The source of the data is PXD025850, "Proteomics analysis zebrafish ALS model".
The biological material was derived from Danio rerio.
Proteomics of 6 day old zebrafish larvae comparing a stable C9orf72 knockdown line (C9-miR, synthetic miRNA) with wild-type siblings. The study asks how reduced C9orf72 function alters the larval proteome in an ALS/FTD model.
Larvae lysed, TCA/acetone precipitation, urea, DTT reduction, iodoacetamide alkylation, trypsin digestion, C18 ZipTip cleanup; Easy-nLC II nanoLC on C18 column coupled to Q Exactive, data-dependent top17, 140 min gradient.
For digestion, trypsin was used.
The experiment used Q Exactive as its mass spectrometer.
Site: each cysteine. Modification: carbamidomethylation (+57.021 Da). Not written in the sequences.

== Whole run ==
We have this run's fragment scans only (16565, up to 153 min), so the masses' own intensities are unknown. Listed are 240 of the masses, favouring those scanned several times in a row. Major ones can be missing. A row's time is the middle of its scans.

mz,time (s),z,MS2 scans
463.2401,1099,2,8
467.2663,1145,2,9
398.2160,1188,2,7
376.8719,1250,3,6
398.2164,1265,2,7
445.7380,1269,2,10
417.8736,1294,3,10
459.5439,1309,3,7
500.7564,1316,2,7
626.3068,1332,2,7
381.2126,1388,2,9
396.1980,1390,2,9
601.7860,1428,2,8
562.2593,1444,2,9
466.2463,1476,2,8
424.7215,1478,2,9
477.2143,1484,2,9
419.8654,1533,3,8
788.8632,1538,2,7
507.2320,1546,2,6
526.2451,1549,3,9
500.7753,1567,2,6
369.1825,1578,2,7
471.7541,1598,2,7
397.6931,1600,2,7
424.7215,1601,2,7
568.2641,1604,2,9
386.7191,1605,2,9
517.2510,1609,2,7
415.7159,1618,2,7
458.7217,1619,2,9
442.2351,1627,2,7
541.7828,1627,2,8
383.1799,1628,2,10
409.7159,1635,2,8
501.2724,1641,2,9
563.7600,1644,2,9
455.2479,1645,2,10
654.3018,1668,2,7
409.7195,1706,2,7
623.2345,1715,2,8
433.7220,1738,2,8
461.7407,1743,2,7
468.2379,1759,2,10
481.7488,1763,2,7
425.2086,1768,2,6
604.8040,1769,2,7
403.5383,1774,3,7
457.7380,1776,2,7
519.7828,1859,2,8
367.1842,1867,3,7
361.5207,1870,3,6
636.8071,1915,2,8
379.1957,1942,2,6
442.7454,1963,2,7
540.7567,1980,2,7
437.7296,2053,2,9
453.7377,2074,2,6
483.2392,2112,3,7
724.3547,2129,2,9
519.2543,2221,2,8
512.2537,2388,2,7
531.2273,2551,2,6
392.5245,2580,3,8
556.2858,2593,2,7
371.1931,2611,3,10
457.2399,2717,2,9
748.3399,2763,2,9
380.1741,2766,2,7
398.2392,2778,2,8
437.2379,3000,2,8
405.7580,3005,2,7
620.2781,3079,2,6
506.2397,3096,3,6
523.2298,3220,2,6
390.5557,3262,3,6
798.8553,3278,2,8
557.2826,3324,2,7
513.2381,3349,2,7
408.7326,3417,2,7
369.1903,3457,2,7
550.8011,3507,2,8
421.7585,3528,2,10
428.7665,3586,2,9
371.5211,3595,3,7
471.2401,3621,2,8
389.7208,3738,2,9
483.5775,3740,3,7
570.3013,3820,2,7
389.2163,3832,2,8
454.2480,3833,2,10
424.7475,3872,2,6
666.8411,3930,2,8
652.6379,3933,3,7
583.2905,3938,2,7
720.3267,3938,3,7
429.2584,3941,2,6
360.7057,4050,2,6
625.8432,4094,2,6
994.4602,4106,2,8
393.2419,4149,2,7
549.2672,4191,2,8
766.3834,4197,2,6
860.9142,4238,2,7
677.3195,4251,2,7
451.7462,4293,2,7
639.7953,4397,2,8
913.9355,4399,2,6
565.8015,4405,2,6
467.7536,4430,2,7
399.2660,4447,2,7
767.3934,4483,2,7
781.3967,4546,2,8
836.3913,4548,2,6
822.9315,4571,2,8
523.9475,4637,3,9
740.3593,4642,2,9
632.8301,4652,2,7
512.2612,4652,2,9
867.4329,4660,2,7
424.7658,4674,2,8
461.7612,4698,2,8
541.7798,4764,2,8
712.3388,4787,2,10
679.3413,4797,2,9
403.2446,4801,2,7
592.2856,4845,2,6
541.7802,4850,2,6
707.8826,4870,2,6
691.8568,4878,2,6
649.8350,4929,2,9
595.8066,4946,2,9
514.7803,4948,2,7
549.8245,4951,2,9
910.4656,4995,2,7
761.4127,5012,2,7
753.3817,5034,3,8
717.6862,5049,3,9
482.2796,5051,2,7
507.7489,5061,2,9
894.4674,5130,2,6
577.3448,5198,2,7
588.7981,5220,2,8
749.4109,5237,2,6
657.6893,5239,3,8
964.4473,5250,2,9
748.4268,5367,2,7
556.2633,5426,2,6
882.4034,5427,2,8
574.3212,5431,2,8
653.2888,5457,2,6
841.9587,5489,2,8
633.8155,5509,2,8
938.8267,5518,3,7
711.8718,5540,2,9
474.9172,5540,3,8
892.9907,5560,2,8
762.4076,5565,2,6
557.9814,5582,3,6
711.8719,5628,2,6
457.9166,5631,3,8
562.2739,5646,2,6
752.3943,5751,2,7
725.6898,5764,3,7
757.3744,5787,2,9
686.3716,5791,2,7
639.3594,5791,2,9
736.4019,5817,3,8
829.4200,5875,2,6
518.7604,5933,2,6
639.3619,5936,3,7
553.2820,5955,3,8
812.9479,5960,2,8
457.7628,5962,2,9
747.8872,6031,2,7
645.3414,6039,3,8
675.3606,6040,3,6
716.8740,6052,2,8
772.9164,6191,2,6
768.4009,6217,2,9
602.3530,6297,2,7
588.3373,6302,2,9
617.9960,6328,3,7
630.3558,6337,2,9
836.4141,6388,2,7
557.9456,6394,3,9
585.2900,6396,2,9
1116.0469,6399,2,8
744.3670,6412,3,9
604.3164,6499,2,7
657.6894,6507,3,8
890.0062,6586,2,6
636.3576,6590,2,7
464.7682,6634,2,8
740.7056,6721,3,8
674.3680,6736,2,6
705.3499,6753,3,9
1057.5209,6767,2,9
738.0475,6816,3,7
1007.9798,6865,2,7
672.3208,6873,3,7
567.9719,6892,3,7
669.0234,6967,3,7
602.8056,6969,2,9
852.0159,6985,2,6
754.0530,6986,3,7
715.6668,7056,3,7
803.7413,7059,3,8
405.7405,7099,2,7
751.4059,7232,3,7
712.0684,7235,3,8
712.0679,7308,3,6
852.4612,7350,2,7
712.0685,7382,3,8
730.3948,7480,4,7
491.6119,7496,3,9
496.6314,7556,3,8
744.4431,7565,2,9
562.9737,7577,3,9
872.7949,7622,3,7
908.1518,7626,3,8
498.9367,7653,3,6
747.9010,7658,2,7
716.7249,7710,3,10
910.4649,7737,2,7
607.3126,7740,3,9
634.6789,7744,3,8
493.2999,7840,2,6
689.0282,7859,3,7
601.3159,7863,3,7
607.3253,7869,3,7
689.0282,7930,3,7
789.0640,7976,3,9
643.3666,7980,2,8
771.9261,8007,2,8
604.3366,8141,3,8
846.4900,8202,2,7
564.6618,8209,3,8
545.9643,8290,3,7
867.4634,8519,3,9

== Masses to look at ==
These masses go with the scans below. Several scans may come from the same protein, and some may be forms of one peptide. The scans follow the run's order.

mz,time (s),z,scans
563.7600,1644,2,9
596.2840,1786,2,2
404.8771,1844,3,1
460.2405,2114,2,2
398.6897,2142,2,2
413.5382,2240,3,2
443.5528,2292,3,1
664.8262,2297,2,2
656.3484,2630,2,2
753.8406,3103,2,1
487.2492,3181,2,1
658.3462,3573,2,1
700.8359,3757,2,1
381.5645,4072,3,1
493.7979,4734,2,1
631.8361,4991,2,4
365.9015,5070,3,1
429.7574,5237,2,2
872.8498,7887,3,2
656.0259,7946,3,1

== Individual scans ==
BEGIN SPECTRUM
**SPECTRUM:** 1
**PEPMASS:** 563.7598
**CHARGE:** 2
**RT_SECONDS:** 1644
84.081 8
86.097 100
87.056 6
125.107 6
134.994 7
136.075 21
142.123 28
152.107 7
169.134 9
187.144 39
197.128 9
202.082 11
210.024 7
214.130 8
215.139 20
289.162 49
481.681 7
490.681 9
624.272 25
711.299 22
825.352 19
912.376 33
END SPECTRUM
Peptide call: LTSNSGYDNR (confidence 99%)
From: Fibrinogen alpha chain (fga, B8A5L6)
Peaks accounted for:
289.16 → y2
624.27 → y5
711.30 → y6
825.35 → y7
912.38 → y8
215.14 → b2
197.13 → b2-H2O
187.14 → a2
202.08 → internal SN
86.10 → imm L/I
87.06 → imm N
136.08 → imm Y

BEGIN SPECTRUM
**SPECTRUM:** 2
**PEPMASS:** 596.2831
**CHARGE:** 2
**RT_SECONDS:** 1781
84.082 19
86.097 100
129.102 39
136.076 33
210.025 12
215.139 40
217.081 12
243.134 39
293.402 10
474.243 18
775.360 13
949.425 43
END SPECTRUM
Peptide call: IESSSVDGQNR (confidence 90%)
From: Nidogen-2 isoform X1 (nid2a, A0A8M2BH70)
Peaks accounted for:
474.24 → y4
949.43 → y9
243.13 → b2
775.36 → b8
215.14 → a2
217.08 → internal ES
86.10 → imm L/I

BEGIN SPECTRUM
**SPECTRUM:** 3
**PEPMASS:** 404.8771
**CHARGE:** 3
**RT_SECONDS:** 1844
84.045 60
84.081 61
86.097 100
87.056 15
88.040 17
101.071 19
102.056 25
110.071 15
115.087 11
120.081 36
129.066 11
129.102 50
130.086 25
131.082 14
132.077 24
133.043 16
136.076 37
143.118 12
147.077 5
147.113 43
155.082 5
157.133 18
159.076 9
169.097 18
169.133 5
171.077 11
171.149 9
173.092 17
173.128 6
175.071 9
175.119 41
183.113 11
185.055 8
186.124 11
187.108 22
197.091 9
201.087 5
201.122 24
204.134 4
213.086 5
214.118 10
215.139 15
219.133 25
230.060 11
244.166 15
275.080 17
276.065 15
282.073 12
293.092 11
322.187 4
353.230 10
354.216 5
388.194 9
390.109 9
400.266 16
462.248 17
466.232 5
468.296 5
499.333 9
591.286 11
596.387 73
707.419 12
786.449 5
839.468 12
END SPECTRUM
Peptide call: VNCDQPVRPK (confidence 99%)
From: Nidogen-2 isoform X1 (nid2a, A0A8M2BH70)
Peaks accounted for:
147.11 → y1
244.17 → y2
400.27 → y3
499.33 → y4
596.39 → y5
839.47 → y7
214.12 → b2
129.10 → y1-H2O
130.09 → y1-NH3
707.42 → y6-NH3
354.22 → y6-NH3²⁺
197.09 → b2-NH3
186.12 → a2
353.23 → internal PVR
390.11 → internal NCD
84.05 → imm Q-NH3
84.08 → imm K-NH3
87.06 → imm N
88.04 → imm D
101.07 → imm Q
133.04 → imm C(cam)

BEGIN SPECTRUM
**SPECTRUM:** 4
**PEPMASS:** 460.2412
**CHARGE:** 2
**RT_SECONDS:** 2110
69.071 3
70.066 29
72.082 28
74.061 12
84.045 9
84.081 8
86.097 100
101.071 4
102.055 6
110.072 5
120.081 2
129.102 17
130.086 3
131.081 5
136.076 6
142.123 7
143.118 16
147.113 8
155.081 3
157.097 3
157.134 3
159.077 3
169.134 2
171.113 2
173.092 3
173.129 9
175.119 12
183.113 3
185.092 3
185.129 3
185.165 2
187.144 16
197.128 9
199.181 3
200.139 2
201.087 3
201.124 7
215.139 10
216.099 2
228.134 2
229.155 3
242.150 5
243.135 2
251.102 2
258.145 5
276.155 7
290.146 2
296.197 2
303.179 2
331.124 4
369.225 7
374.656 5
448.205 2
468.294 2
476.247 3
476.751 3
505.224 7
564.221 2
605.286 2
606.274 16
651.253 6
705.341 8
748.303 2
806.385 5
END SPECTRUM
Peptide call: ITVTGGDEK (confidence 99%)
From: Fibrinogen alpha chain (fga, B8A5L6)
Peaks accounted for:
147.11 → y1
276.16 → y2
448.21 → y4
505.22 → y5
606.27 → y6
705.34 → y7
806.39 → y8
215.14 → b2
129.10 → y1-H2O
130.09 → y1-NH3
258.15 → y2-H2O
197.13 → b2-H2O
296.20 → b3-H2O
187.14 → a2
131.08 → internal TG-CO
159.08 → internal TG
173.13 → internal TV-CO
183.11 → internal TV-H2O
201.12 → internal TV
216.10 → internal TGG
331.12 → internal TGGD
72.08 → imm V
74.06 → imm T
84.05 → imm E-H2O
84.08 → imm K-NH3
86.10 → imm L/I
102.06 → imm E

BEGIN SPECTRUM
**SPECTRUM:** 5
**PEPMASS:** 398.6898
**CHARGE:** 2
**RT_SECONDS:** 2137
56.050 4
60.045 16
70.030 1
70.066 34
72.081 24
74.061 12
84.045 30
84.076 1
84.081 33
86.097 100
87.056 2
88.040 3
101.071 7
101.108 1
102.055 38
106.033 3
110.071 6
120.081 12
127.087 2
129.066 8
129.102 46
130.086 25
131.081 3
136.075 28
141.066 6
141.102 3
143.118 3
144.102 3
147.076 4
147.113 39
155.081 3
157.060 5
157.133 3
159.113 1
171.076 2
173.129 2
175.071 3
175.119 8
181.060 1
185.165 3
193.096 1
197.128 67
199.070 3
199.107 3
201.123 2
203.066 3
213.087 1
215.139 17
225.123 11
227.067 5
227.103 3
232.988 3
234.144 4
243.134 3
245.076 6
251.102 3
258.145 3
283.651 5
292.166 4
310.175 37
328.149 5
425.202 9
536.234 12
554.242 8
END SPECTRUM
Peptide call: not identified

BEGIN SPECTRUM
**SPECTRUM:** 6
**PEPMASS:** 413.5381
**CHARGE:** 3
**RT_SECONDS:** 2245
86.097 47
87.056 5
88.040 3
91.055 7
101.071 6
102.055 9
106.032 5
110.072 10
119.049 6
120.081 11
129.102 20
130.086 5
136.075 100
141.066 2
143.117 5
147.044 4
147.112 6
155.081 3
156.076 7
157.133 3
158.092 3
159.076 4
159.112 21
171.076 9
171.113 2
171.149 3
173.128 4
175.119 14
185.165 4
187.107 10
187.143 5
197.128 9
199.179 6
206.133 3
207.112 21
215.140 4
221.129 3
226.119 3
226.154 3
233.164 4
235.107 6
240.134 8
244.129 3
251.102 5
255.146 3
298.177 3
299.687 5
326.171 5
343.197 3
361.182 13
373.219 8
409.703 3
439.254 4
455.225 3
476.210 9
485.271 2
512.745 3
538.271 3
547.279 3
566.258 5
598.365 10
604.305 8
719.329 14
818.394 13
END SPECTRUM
Peptide call: YASVVDKDGER (confidence 99%)
From: Calcium-binding mitochondrial carrier protein Aralar1 (slc25a12, Q6PFM3)
Peaks accounted for:
175.12 → y1
361.18 → y3
476.21 → y4
604.31 → y5
719.33 → y6
818.39 → y7
409.70 → y7²⁺
538.27 → y10²⁺
235.11 → b2
158.09 → y1-NH3
207.11 → a2
343.20 → internal VDK
88.04 → imm D
102.06 → imm E
136.08 → imm Y

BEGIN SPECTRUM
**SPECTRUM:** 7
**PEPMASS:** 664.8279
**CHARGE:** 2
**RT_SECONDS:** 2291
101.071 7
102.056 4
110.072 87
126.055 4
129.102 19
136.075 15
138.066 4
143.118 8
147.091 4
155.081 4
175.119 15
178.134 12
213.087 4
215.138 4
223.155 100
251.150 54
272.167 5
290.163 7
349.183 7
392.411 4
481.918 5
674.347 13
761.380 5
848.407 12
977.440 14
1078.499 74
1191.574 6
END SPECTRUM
Peptide call: HITESSPVESSR (confidence 99%)
From: Periplakin isoform X1 (ppl, A0AC58IPA3)
Peaks accounted for:
175.12 → y1
349.18 → y3
674.35 → y6
761.38 → y7
848.41 → y8
977.44 → y9
1078.50 → y10
1191.57 → y11
251.15 → b2
223.16 → a2
215.14 → internal IT
102.06 → imm E
110.07 → imm H

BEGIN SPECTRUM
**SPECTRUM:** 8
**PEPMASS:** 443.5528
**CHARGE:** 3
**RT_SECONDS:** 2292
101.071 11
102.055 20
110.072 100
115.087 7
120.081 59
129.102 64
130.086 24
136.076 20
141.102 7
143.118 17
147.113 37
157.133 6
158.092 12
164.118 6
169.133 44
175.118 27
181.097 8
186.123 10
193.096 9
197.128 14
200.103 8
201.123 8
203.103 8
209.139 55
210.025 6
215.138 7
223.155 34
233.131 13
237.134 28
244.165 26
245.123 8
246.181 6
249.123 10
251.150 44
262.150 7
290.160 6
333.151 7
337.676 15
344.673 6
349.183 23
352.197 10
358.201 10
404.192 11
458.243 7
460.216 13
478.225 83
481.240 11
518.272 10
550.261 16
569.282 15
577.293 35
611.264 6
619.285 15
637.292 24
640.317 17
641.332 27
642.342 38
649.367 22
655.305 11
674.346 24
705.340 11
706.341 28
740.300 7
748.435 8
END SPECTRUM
The same neutral mass as scan 7, in a different charge state and at about the same time. The peaks in common include that scan's b2, y1, y3 and y6.
Peptide call: HITESSPVESSR (confidence 99%)
From: Periplakin isoform X1 (ppl, A0AC58IPA3)
Peaks accounted for:
175.12 → y1
262.15 → y2
349.18 → y3
478.23 → y4
577.29 → y5
674.35 → y6
337.68 → y6²⁺
251.15 → b2
352.20 → b3
481.24 → b4
655.31 → b6
158.09 → y1-NH3
245.12 → y2-NH3
460.22 → y4-H2O
550.26 → b5-H2O
637.29 → b6-H2O
223.16 → a2
102.06 → imm E
110.07 → imm H
Further peaks fit a co-eluting peptide: HVFGQAVK/2 at m/z 443.25, with y1 147.11, b2 237.13, y2 246.18, b5 569.28, b6 640.32, y6 649.37, y7 748.44

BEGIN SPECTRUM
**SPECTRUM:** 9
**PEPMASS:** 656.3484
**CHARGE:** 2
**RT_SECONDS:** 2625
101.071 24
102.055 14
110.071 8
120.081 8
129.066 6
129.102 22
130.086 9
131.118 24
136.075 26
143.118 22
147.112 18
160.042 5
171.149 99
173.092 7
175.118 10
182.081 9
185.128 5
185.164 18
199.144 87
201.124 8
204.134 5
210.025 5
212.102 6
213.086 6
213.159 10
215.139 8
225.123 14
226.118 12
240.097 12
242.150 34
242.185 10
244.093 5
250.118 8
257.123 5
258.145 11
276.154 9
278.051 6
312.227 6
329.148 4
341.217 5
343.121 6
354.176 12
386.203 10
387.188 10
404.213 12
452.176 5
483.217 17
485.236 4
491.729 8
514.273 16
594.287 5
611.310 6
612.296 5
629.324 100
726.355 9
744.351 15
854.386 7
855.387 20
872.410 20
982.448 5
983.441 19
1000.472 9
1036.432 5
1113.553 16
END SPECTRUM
Peptide call: VVLQQDPQQEK (confidence 99%)
From: Periplakin isoform X1 (ppl, A0AC58IPA3)
Peaks accounted for:
147.11 → y1
276.15 → y2
404.21 → y3
629.32 → y5
744.35 → y6
872.41 → y7
1000.47 → y8
1113.55 → y9
199.14 → b2
312.23 → b3
129.10 → y1-H2O
130.09 → y1-NH3
258.15 → y2-H2O
386.20 → y3-H2O
387.19 → y3-NH3
611.31 → y5-H2O
612.30 → y5-NH3
855.39 → y7-NH3
982.45 → y8-H2O
983.44 → y8-NH3
491.73 → y8-H2O²⁺
171.15 → a2
185.16 → internal VL-CO
213.09 → internal DP
213.16 → internal VL
226.12 → internal PQ
242.15 → internal LQ
244.09 → internal QD
257.12 → internal QQ
341.22 → internal VLQ
354.18 → internal PQQ
483.22 → internal PQQE
485.24 → internal LQQD
101.07 → imm Q
102.06 → imm E

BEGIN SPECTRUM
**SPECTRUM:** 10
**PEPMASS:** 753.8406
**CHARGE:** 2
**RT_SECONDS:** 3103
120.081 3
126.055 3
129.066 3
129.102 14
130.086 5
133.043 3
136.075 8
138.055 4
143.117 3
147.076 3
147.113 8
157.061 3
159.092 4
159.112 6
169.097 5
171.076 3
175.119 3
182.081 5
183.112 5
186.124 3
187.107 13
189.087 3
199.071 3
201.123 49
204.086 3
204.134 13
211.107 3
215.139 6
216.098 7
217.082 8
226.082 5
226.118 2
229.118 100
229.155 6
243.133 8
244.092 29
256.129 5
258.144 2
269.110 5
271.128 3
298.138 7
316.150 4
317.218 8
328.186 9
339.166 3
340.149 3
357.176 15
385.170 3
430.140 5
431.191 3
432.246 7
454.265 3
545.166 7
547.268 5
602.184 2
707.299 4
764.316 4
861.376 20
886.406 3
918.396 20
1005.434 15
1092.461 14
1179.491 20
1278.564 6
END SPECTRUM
Peptide call: VEVSSSGPGCDDLGK (confidence 99%)
From: Fibrinogen alpha chain (fga, B8A5L6)
Peaks accounted for:
147.11 → y1
204.13 → y2
317.22 → y3
432.25 → y4
547.27 → y5
707.30 → y6
764.32 → y7
861.38 → y8
431.19 → y8²⁺
918.40 → y9
1005.43 → y10
1092.46 → y11
1179.49 → y12
1278.56 → y13
229.12 → b2
328.19 → b3
129.10 → y1-H2O
130.09 → y1-NH3
186.12 → y2-H2O
187.11 → y2-NH3
211.11 → b2-H2O
201.12 → a2
298.14 → internal EVS-H2O
316.15 → internal EVS
430.14 → internal PGCD
545.17 → internal PGCDD
133.04 → imm C(cam)

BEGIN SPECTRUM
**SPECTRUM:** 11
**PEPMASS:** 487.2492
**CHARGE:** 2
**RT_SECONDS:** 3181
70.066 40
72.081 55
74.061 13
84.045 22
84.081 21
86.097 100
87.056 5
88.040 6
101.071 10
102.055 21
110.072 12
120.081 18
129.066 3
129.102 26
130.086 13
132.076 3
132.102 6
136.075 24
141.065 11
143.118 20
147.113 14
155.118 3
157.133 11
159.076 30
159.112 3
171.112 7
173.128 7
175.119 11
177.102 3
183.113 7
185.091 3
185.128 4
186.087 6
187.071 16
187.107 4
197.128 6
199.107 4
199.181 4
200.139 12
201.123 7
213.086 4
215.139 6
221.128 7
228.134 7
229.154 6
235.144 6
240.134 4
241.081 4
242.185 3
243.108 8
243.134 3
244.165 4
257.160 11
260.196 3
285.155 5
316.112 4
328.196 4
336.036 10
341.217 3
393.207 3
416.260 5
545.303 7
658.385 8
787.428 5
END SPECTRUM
Peptide call: DAELEIQR (confidence 98%)
From: Periplakin isoform X1 (ppl, A0AC58IPA3)
Peaks accounted for:
175.12 → y1
416.26 → y3
545.30 → y4
658.39 → y5
787.43 → y6
187.07 → b2
316.11 → b3
88.04 → a1
159.08 → a2
84.05 → imm E-H2O
86.10 → imm L/I
101.07 → imm Q
102.06 → imm E

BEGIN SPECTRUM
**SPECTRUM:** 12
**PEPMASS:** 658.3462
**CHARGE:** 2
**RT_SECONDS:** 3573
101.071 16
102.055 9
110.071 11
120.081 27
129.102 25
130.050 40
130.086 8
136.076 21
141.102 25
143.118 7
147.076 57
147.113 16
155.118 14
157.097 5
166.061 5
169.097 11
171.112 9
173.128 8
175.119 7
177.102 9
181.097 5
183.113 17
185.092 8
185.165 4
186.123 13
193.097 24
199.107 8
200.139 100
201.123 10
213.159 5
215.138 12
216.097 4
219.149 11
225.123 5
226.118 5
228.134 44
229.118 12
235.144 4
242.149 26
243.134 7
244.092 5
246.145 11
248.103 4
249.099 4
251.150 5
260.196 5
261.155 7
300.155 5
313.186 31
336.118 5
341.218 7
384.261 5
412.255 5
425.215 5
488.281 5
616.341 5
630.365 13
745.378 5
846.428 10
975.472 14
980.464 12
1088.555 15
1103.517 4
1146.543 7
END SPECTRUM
Peptide call: NIIETEQNLNK (confidence 99%)
From: Periplakin isoform X1 (ppl, A0AC58IPA3)
Peaks accounted for:
147.11 → y1
261.16 → y2
488.28 → y4
616.34 → y5
745.38 → y6
846.43 → y7
975.47 → y8
1088.56 → y9
228.13 → b2
341.22 → b3
129.10 → y1-H2O
130.09 → y1-NH3
200.14 → a2
101.07 → imm Q
102.06 → imm E

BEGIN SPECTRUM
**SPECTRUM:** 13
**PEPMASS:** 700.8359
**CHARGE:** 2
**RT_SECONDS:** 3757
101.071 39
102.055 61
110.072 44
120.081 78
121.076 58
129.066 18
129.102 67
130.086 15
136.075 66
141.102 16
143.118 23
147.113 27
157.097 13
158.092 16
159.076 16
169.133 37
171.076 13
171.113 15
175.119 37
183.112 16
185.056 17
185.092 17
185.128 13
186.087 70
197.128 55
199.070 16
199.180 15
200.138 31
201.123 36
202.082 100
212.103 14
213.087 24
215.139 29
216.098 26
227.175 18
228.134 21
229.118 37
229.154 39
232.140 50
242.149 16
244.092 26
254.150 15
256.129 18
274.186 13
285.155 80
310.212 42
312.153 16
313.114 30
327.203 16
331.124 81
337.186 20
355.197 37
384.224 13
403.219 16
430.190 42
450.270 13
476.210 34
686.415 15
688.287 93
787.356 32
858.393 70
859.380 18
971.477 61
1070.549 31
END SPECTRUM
Peptide call: NSEVIAVPDEDGR (confidence 99%)
From: Chromodomain-helicase-DNA-binding protein 4a isoform X1 (chd4a, A0A8M9PRM2)
Peaks accounted for:
175.12 → y1
232.14 → y2
476.21 → y4
688.29 → y6
787.36 → y7
858.39 → y8
971.48 → y9
1070.55 → y10
202.08 → b2
331.12 → b3
430.19 → b4
158.09 → y1-NH3
185.06 → b2-NH3
313.11 → b3-H2O
312.15 → internal VPD
102.06 → imm E

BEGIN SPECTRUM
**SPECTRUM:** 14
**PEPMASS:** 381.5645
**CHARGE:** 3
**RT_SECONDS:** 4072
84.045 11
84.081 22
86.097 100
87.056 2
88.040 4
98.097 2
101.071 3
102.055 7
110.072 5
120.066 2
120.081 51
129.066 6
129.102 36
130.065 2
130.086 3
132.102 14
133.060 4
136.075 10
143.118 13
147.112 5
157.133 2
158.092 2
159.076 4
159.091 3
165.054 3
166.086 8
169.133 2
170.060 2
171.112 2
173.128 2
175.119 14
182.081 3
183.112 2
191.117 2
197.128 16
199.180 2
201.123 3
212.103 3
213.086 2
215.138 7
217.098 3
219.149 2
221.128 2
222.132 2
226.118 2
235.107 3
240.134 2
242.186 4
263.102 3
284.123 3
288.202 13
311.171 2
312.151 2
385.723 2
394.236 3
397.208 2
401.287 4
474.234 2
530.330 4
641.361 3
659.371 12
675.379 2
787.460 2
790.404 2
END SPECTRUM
Peptide call: EILKEELIR (confidence 99%)
From: Periplakin isoform X1 (ppl, A0AC58IPA3)
Peaks accounted for:
175.12 → y1
288.20 → y2
401.29 → y3
530.33 → y4
659.37 → y5
787.46 → y6
394.24 → y6²⁺
158.09 → y1-NH3
641.36 → y5-H2O
385.72 → y6-NH3²⁺
102.06 → a1
215.14 → a2
84.05 → imm E-H2O
84.08 → imm K-NH3
86.10 → imm L/I

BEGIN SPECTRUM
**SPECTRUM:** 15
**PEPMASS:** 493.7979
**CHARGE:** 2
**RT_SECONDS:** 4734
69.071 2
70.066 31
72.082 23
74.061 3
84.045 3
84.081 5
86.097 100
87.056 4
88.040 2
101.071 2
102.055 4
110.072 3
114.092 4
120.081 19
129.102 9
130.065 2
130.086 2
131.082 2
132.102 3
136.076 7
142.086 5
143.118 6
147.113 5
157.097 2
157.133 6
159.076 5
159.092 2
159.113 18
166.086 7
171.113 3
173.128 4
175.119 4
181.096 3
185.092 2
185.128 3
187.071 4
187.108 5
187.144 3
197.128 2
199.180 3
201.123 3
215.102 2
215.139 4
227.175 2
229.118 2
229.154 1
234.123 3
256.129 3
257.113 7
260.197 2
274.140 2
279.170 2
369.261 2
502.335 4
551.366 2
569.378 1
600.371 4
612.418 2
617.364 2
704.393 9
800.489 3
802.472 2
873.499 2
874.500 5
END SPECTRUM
Peptide call: IANSLDLLK (confidence 95%)
From: Periplakin isoform X1 (ppl, A0AC58IPA3)
Peaks accounted for:
147.11 → y1
260.20 → y2
802.47 → y7
873.50 → y8
185.13 → b2
129.10 → y1-H2O
130.09 → y1-NH3
157.13 → a2
84.08 → imm K-NH3
86.10 → imm L/I
87.06 → imm N
88.04 → imm D

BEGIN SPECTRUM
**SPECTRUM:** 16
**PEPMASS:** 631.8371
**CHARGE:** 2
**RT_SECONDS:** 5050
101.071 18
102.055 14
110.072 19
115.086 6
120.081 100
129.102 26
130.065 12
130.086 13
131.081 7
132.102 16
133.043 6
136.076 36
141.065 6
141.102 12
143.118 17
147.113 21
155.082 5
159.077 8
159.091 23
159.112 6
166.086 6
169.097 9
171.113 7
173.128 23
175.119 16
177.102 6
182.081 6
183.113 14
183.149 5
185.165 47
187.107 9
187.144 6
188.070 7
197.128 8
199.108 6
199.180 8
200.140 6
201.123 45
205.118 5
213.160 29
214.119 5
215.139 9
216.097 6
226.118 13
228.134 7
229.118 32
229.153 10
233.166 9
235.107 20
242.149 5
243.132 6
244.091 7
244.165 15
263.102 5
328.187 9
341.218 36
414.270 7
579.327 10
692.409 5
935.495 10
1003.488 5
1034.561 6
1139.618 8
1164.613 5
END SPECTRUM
Peptide call: EVVNEILQYR (confidence 90%)
From: Periplakin isoform X1 (ppl, A0AC58IPA3)
Peaks accounted for:
175.12 → y1
579.33 → y4
692.41 → y5
935.50 → y7
1034.56 → y8
229.12 → b2
328.19 → b3
102.06 → a1
201.12 → a2
101.07 → imm Q
136.08 → imm Y

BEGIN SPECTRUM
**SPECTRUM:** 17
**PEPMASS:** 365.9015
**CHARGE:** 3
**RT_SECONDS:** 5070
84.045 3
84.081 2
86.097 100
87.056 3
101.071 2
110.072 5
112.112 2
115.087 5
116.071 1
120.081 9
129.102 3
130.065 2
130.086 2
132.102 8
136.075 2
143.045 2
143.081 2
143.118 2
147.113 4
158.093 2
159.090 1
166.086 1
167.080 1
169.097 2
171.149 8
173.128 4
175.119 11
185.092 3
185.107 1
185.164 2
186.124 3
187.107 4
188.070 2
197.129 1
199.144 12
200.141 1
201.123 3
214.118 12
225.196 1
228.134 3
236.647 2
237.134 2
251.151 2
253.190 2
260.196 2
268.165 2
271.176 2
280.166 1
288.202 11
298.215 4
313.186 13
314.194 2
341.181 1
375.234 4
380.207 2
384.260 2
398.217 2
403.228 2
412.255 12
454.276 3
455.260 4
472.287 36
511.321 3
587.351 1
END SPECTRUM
Peptide call: VAAAVPVIISR (confidence 45%)
From: Dr1-associated corepressor (drap1, F1R8S0), if the peptide is right
Peaks accounted for:
175.12 → y1
375.23 → y3
313.19 → b4
412.26 → b5
158.09 → y1-NH3
143.12 → a2
384.26 → a5
115.09 → internal AA-CO
143.08 → internal AA
173.13 → internal IS-CO
197.13 → internal VP
201.12 → internal IS
214.12 → internal AAA
268.17 → internal AVP
86.10 → imm L/I

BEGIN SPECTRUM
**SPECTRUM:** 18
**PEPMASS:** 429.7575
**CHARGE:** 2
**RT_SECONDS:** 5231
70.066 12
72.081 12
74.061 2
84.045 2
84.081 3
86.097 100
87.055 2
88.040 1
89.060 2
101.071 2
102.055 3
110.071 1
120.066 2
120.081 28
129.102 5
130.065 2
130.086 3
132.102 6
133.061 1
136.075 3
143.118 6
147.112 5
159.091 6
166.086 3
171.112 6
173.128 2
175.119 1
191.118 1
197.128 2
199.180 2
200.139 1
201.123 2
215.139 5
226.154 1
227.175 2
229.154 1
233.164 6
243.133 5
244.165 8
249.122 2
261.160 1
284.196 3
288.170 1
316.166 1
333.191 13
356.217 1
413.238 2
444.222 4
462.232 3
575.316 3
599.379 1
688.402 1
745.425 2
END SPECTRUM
Peptide call: LGLIEWK (confidence 99%)
From: Periplakin isoform X1 (ppl, A0AC58IPA3)
Peaks accounted for:
147.11 → y1
333.19 → y2
462.23 → y3
575.32 → y4
688.40 → y5
745.43 → y6
171.11 → b2
284.20 → b3
129.10 → y1-H2O
130.09 → y1-NH3
316.17 → y2-NH3
444.22 → y3-H2O
143.12 → a2
199.18 → internal LI-CO
215.14 → internal IE-CO
227.18 → internal LI
243.13 → internal IE
356.22 → internal LIE
413.24 → internal GLIE
84.05 → imm E-H2O
84.08 → imm K-NH3
86.10 → imm L/I
102.06 → imm E
159.09 → imm W

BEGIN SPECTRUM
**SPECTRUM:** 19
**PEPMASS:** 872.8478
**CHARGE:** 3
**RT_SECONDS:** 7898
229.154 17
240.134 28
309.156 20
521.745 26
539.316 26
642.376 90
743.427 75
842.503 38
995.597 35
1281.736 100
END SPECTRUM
Peptide call: LGALQLLSAGAIAGVPAASLVTPADVIK (confidence 60%)
From: Calcium-binding mitochondrial carrier protein Aralar1 (slc25a12, Q6PFM3), if the peptide is right
Peaks accounted for:
642.38 → y6
743.43 → y7
842.50 → y8
1281.74 → y13
995.60 → b11
240.13 → internal PAA
539.32 → internal PAASLV

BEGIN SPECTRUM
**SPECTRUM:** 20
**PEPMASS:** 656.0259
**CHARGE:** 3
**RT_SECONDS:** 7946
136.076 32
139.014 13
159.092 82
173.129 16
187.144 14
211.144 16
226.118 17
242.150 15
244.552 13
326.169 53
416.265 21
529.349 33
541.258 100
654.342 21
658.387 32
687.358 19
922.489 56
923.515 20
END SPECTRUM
Peptide call: SSPQFAVTLLTYELLQR (confidence 90%)
From: Calcium-binding mitochondrial carrier protein Aralar1 (slc25a12, Q6PFM3)
Peaks accounted for:
416.27 → y3
529.35 → y4
658.39 → y5
922.49 → y7
136.08 → imm Y

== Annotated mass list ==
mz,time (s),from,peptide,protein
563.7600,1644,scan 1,LTSNSGYDNR,fga
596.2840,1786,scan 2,IESSSVDGQNR,nid2a
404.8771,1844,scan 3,VNCDQPVRPK,nid2a
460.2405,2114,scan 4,ITVTGGDEK,fga
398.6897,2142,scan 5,unlabelled,-
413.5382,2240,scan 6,YASVVDKDGER,slc25a12
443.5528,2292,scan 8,HITESSPVESSR,ppl
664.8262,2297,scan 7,HITESSPVESSR,ppl
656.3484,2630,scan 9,VVLQQDPQQEK,ppl
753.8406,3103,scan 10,VEVSSSGPGCDDLGK,fga
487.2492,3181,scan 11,DAELEIQR,ppl
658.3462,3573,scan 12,NIIETEQNLNK,ppl
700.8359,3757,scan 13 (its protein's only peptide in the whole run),NSEVIAVPDEDGR,chd4a (rests on one peptide)
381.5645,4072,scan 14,EILKEELIR,ppl
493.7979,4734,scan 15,IANSLDLLK,ppl
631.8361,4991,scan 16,EVVNEILQYR,ppl
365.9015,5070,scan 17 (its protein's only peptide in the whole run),VAAAVPVIISR (only a guess),"drap1, if the peptide is right (rests on one peptide)"
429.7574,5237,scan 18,LGLIEWK,ppl
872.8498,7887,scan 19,LGALQLLSAGAIAGVPAASLVTPADVIK (uncertain),"slc25a12, if the peptide is right"
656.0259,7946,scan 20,SSPQFAVTLLTYELLQR,slc25a12

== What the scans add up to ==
- Scans 1, 4 and 10: 3 peptides of Fibrinogen alpha chain (fga, B8A5L6). These scans cover residues 113-122, 308-322 and 347-355 of its 684 residues.
- Scans 2 and 3: 2 peptides of Nidogen-2 isoform X1 (nid2a, A0A8M2BH70). These scans cover residues 1055-1064 and 1689-1699 of its 1804 residues.
- Scans 6 and 20: 2 peptides of Calcium-binding mitochondrial carrier protein Aralar1 (slc25a12, Q6PFM3). These scans cover residues 23-33 and 589-605 of its 682 residues. Scan 19 may belong here too.
- Scans 7, 8, 9, 11, 12, 14, 15, 16 and 18: 8 peptides of Periplakin isoform X1 (ppl, A0AC58IPA3). These scans cover residues 52-62, 83-91, 1298-1307, 1391-1399, 1423-1430, 1455-1465, 1604-1615 and 1686-1692 of its 1766 residues.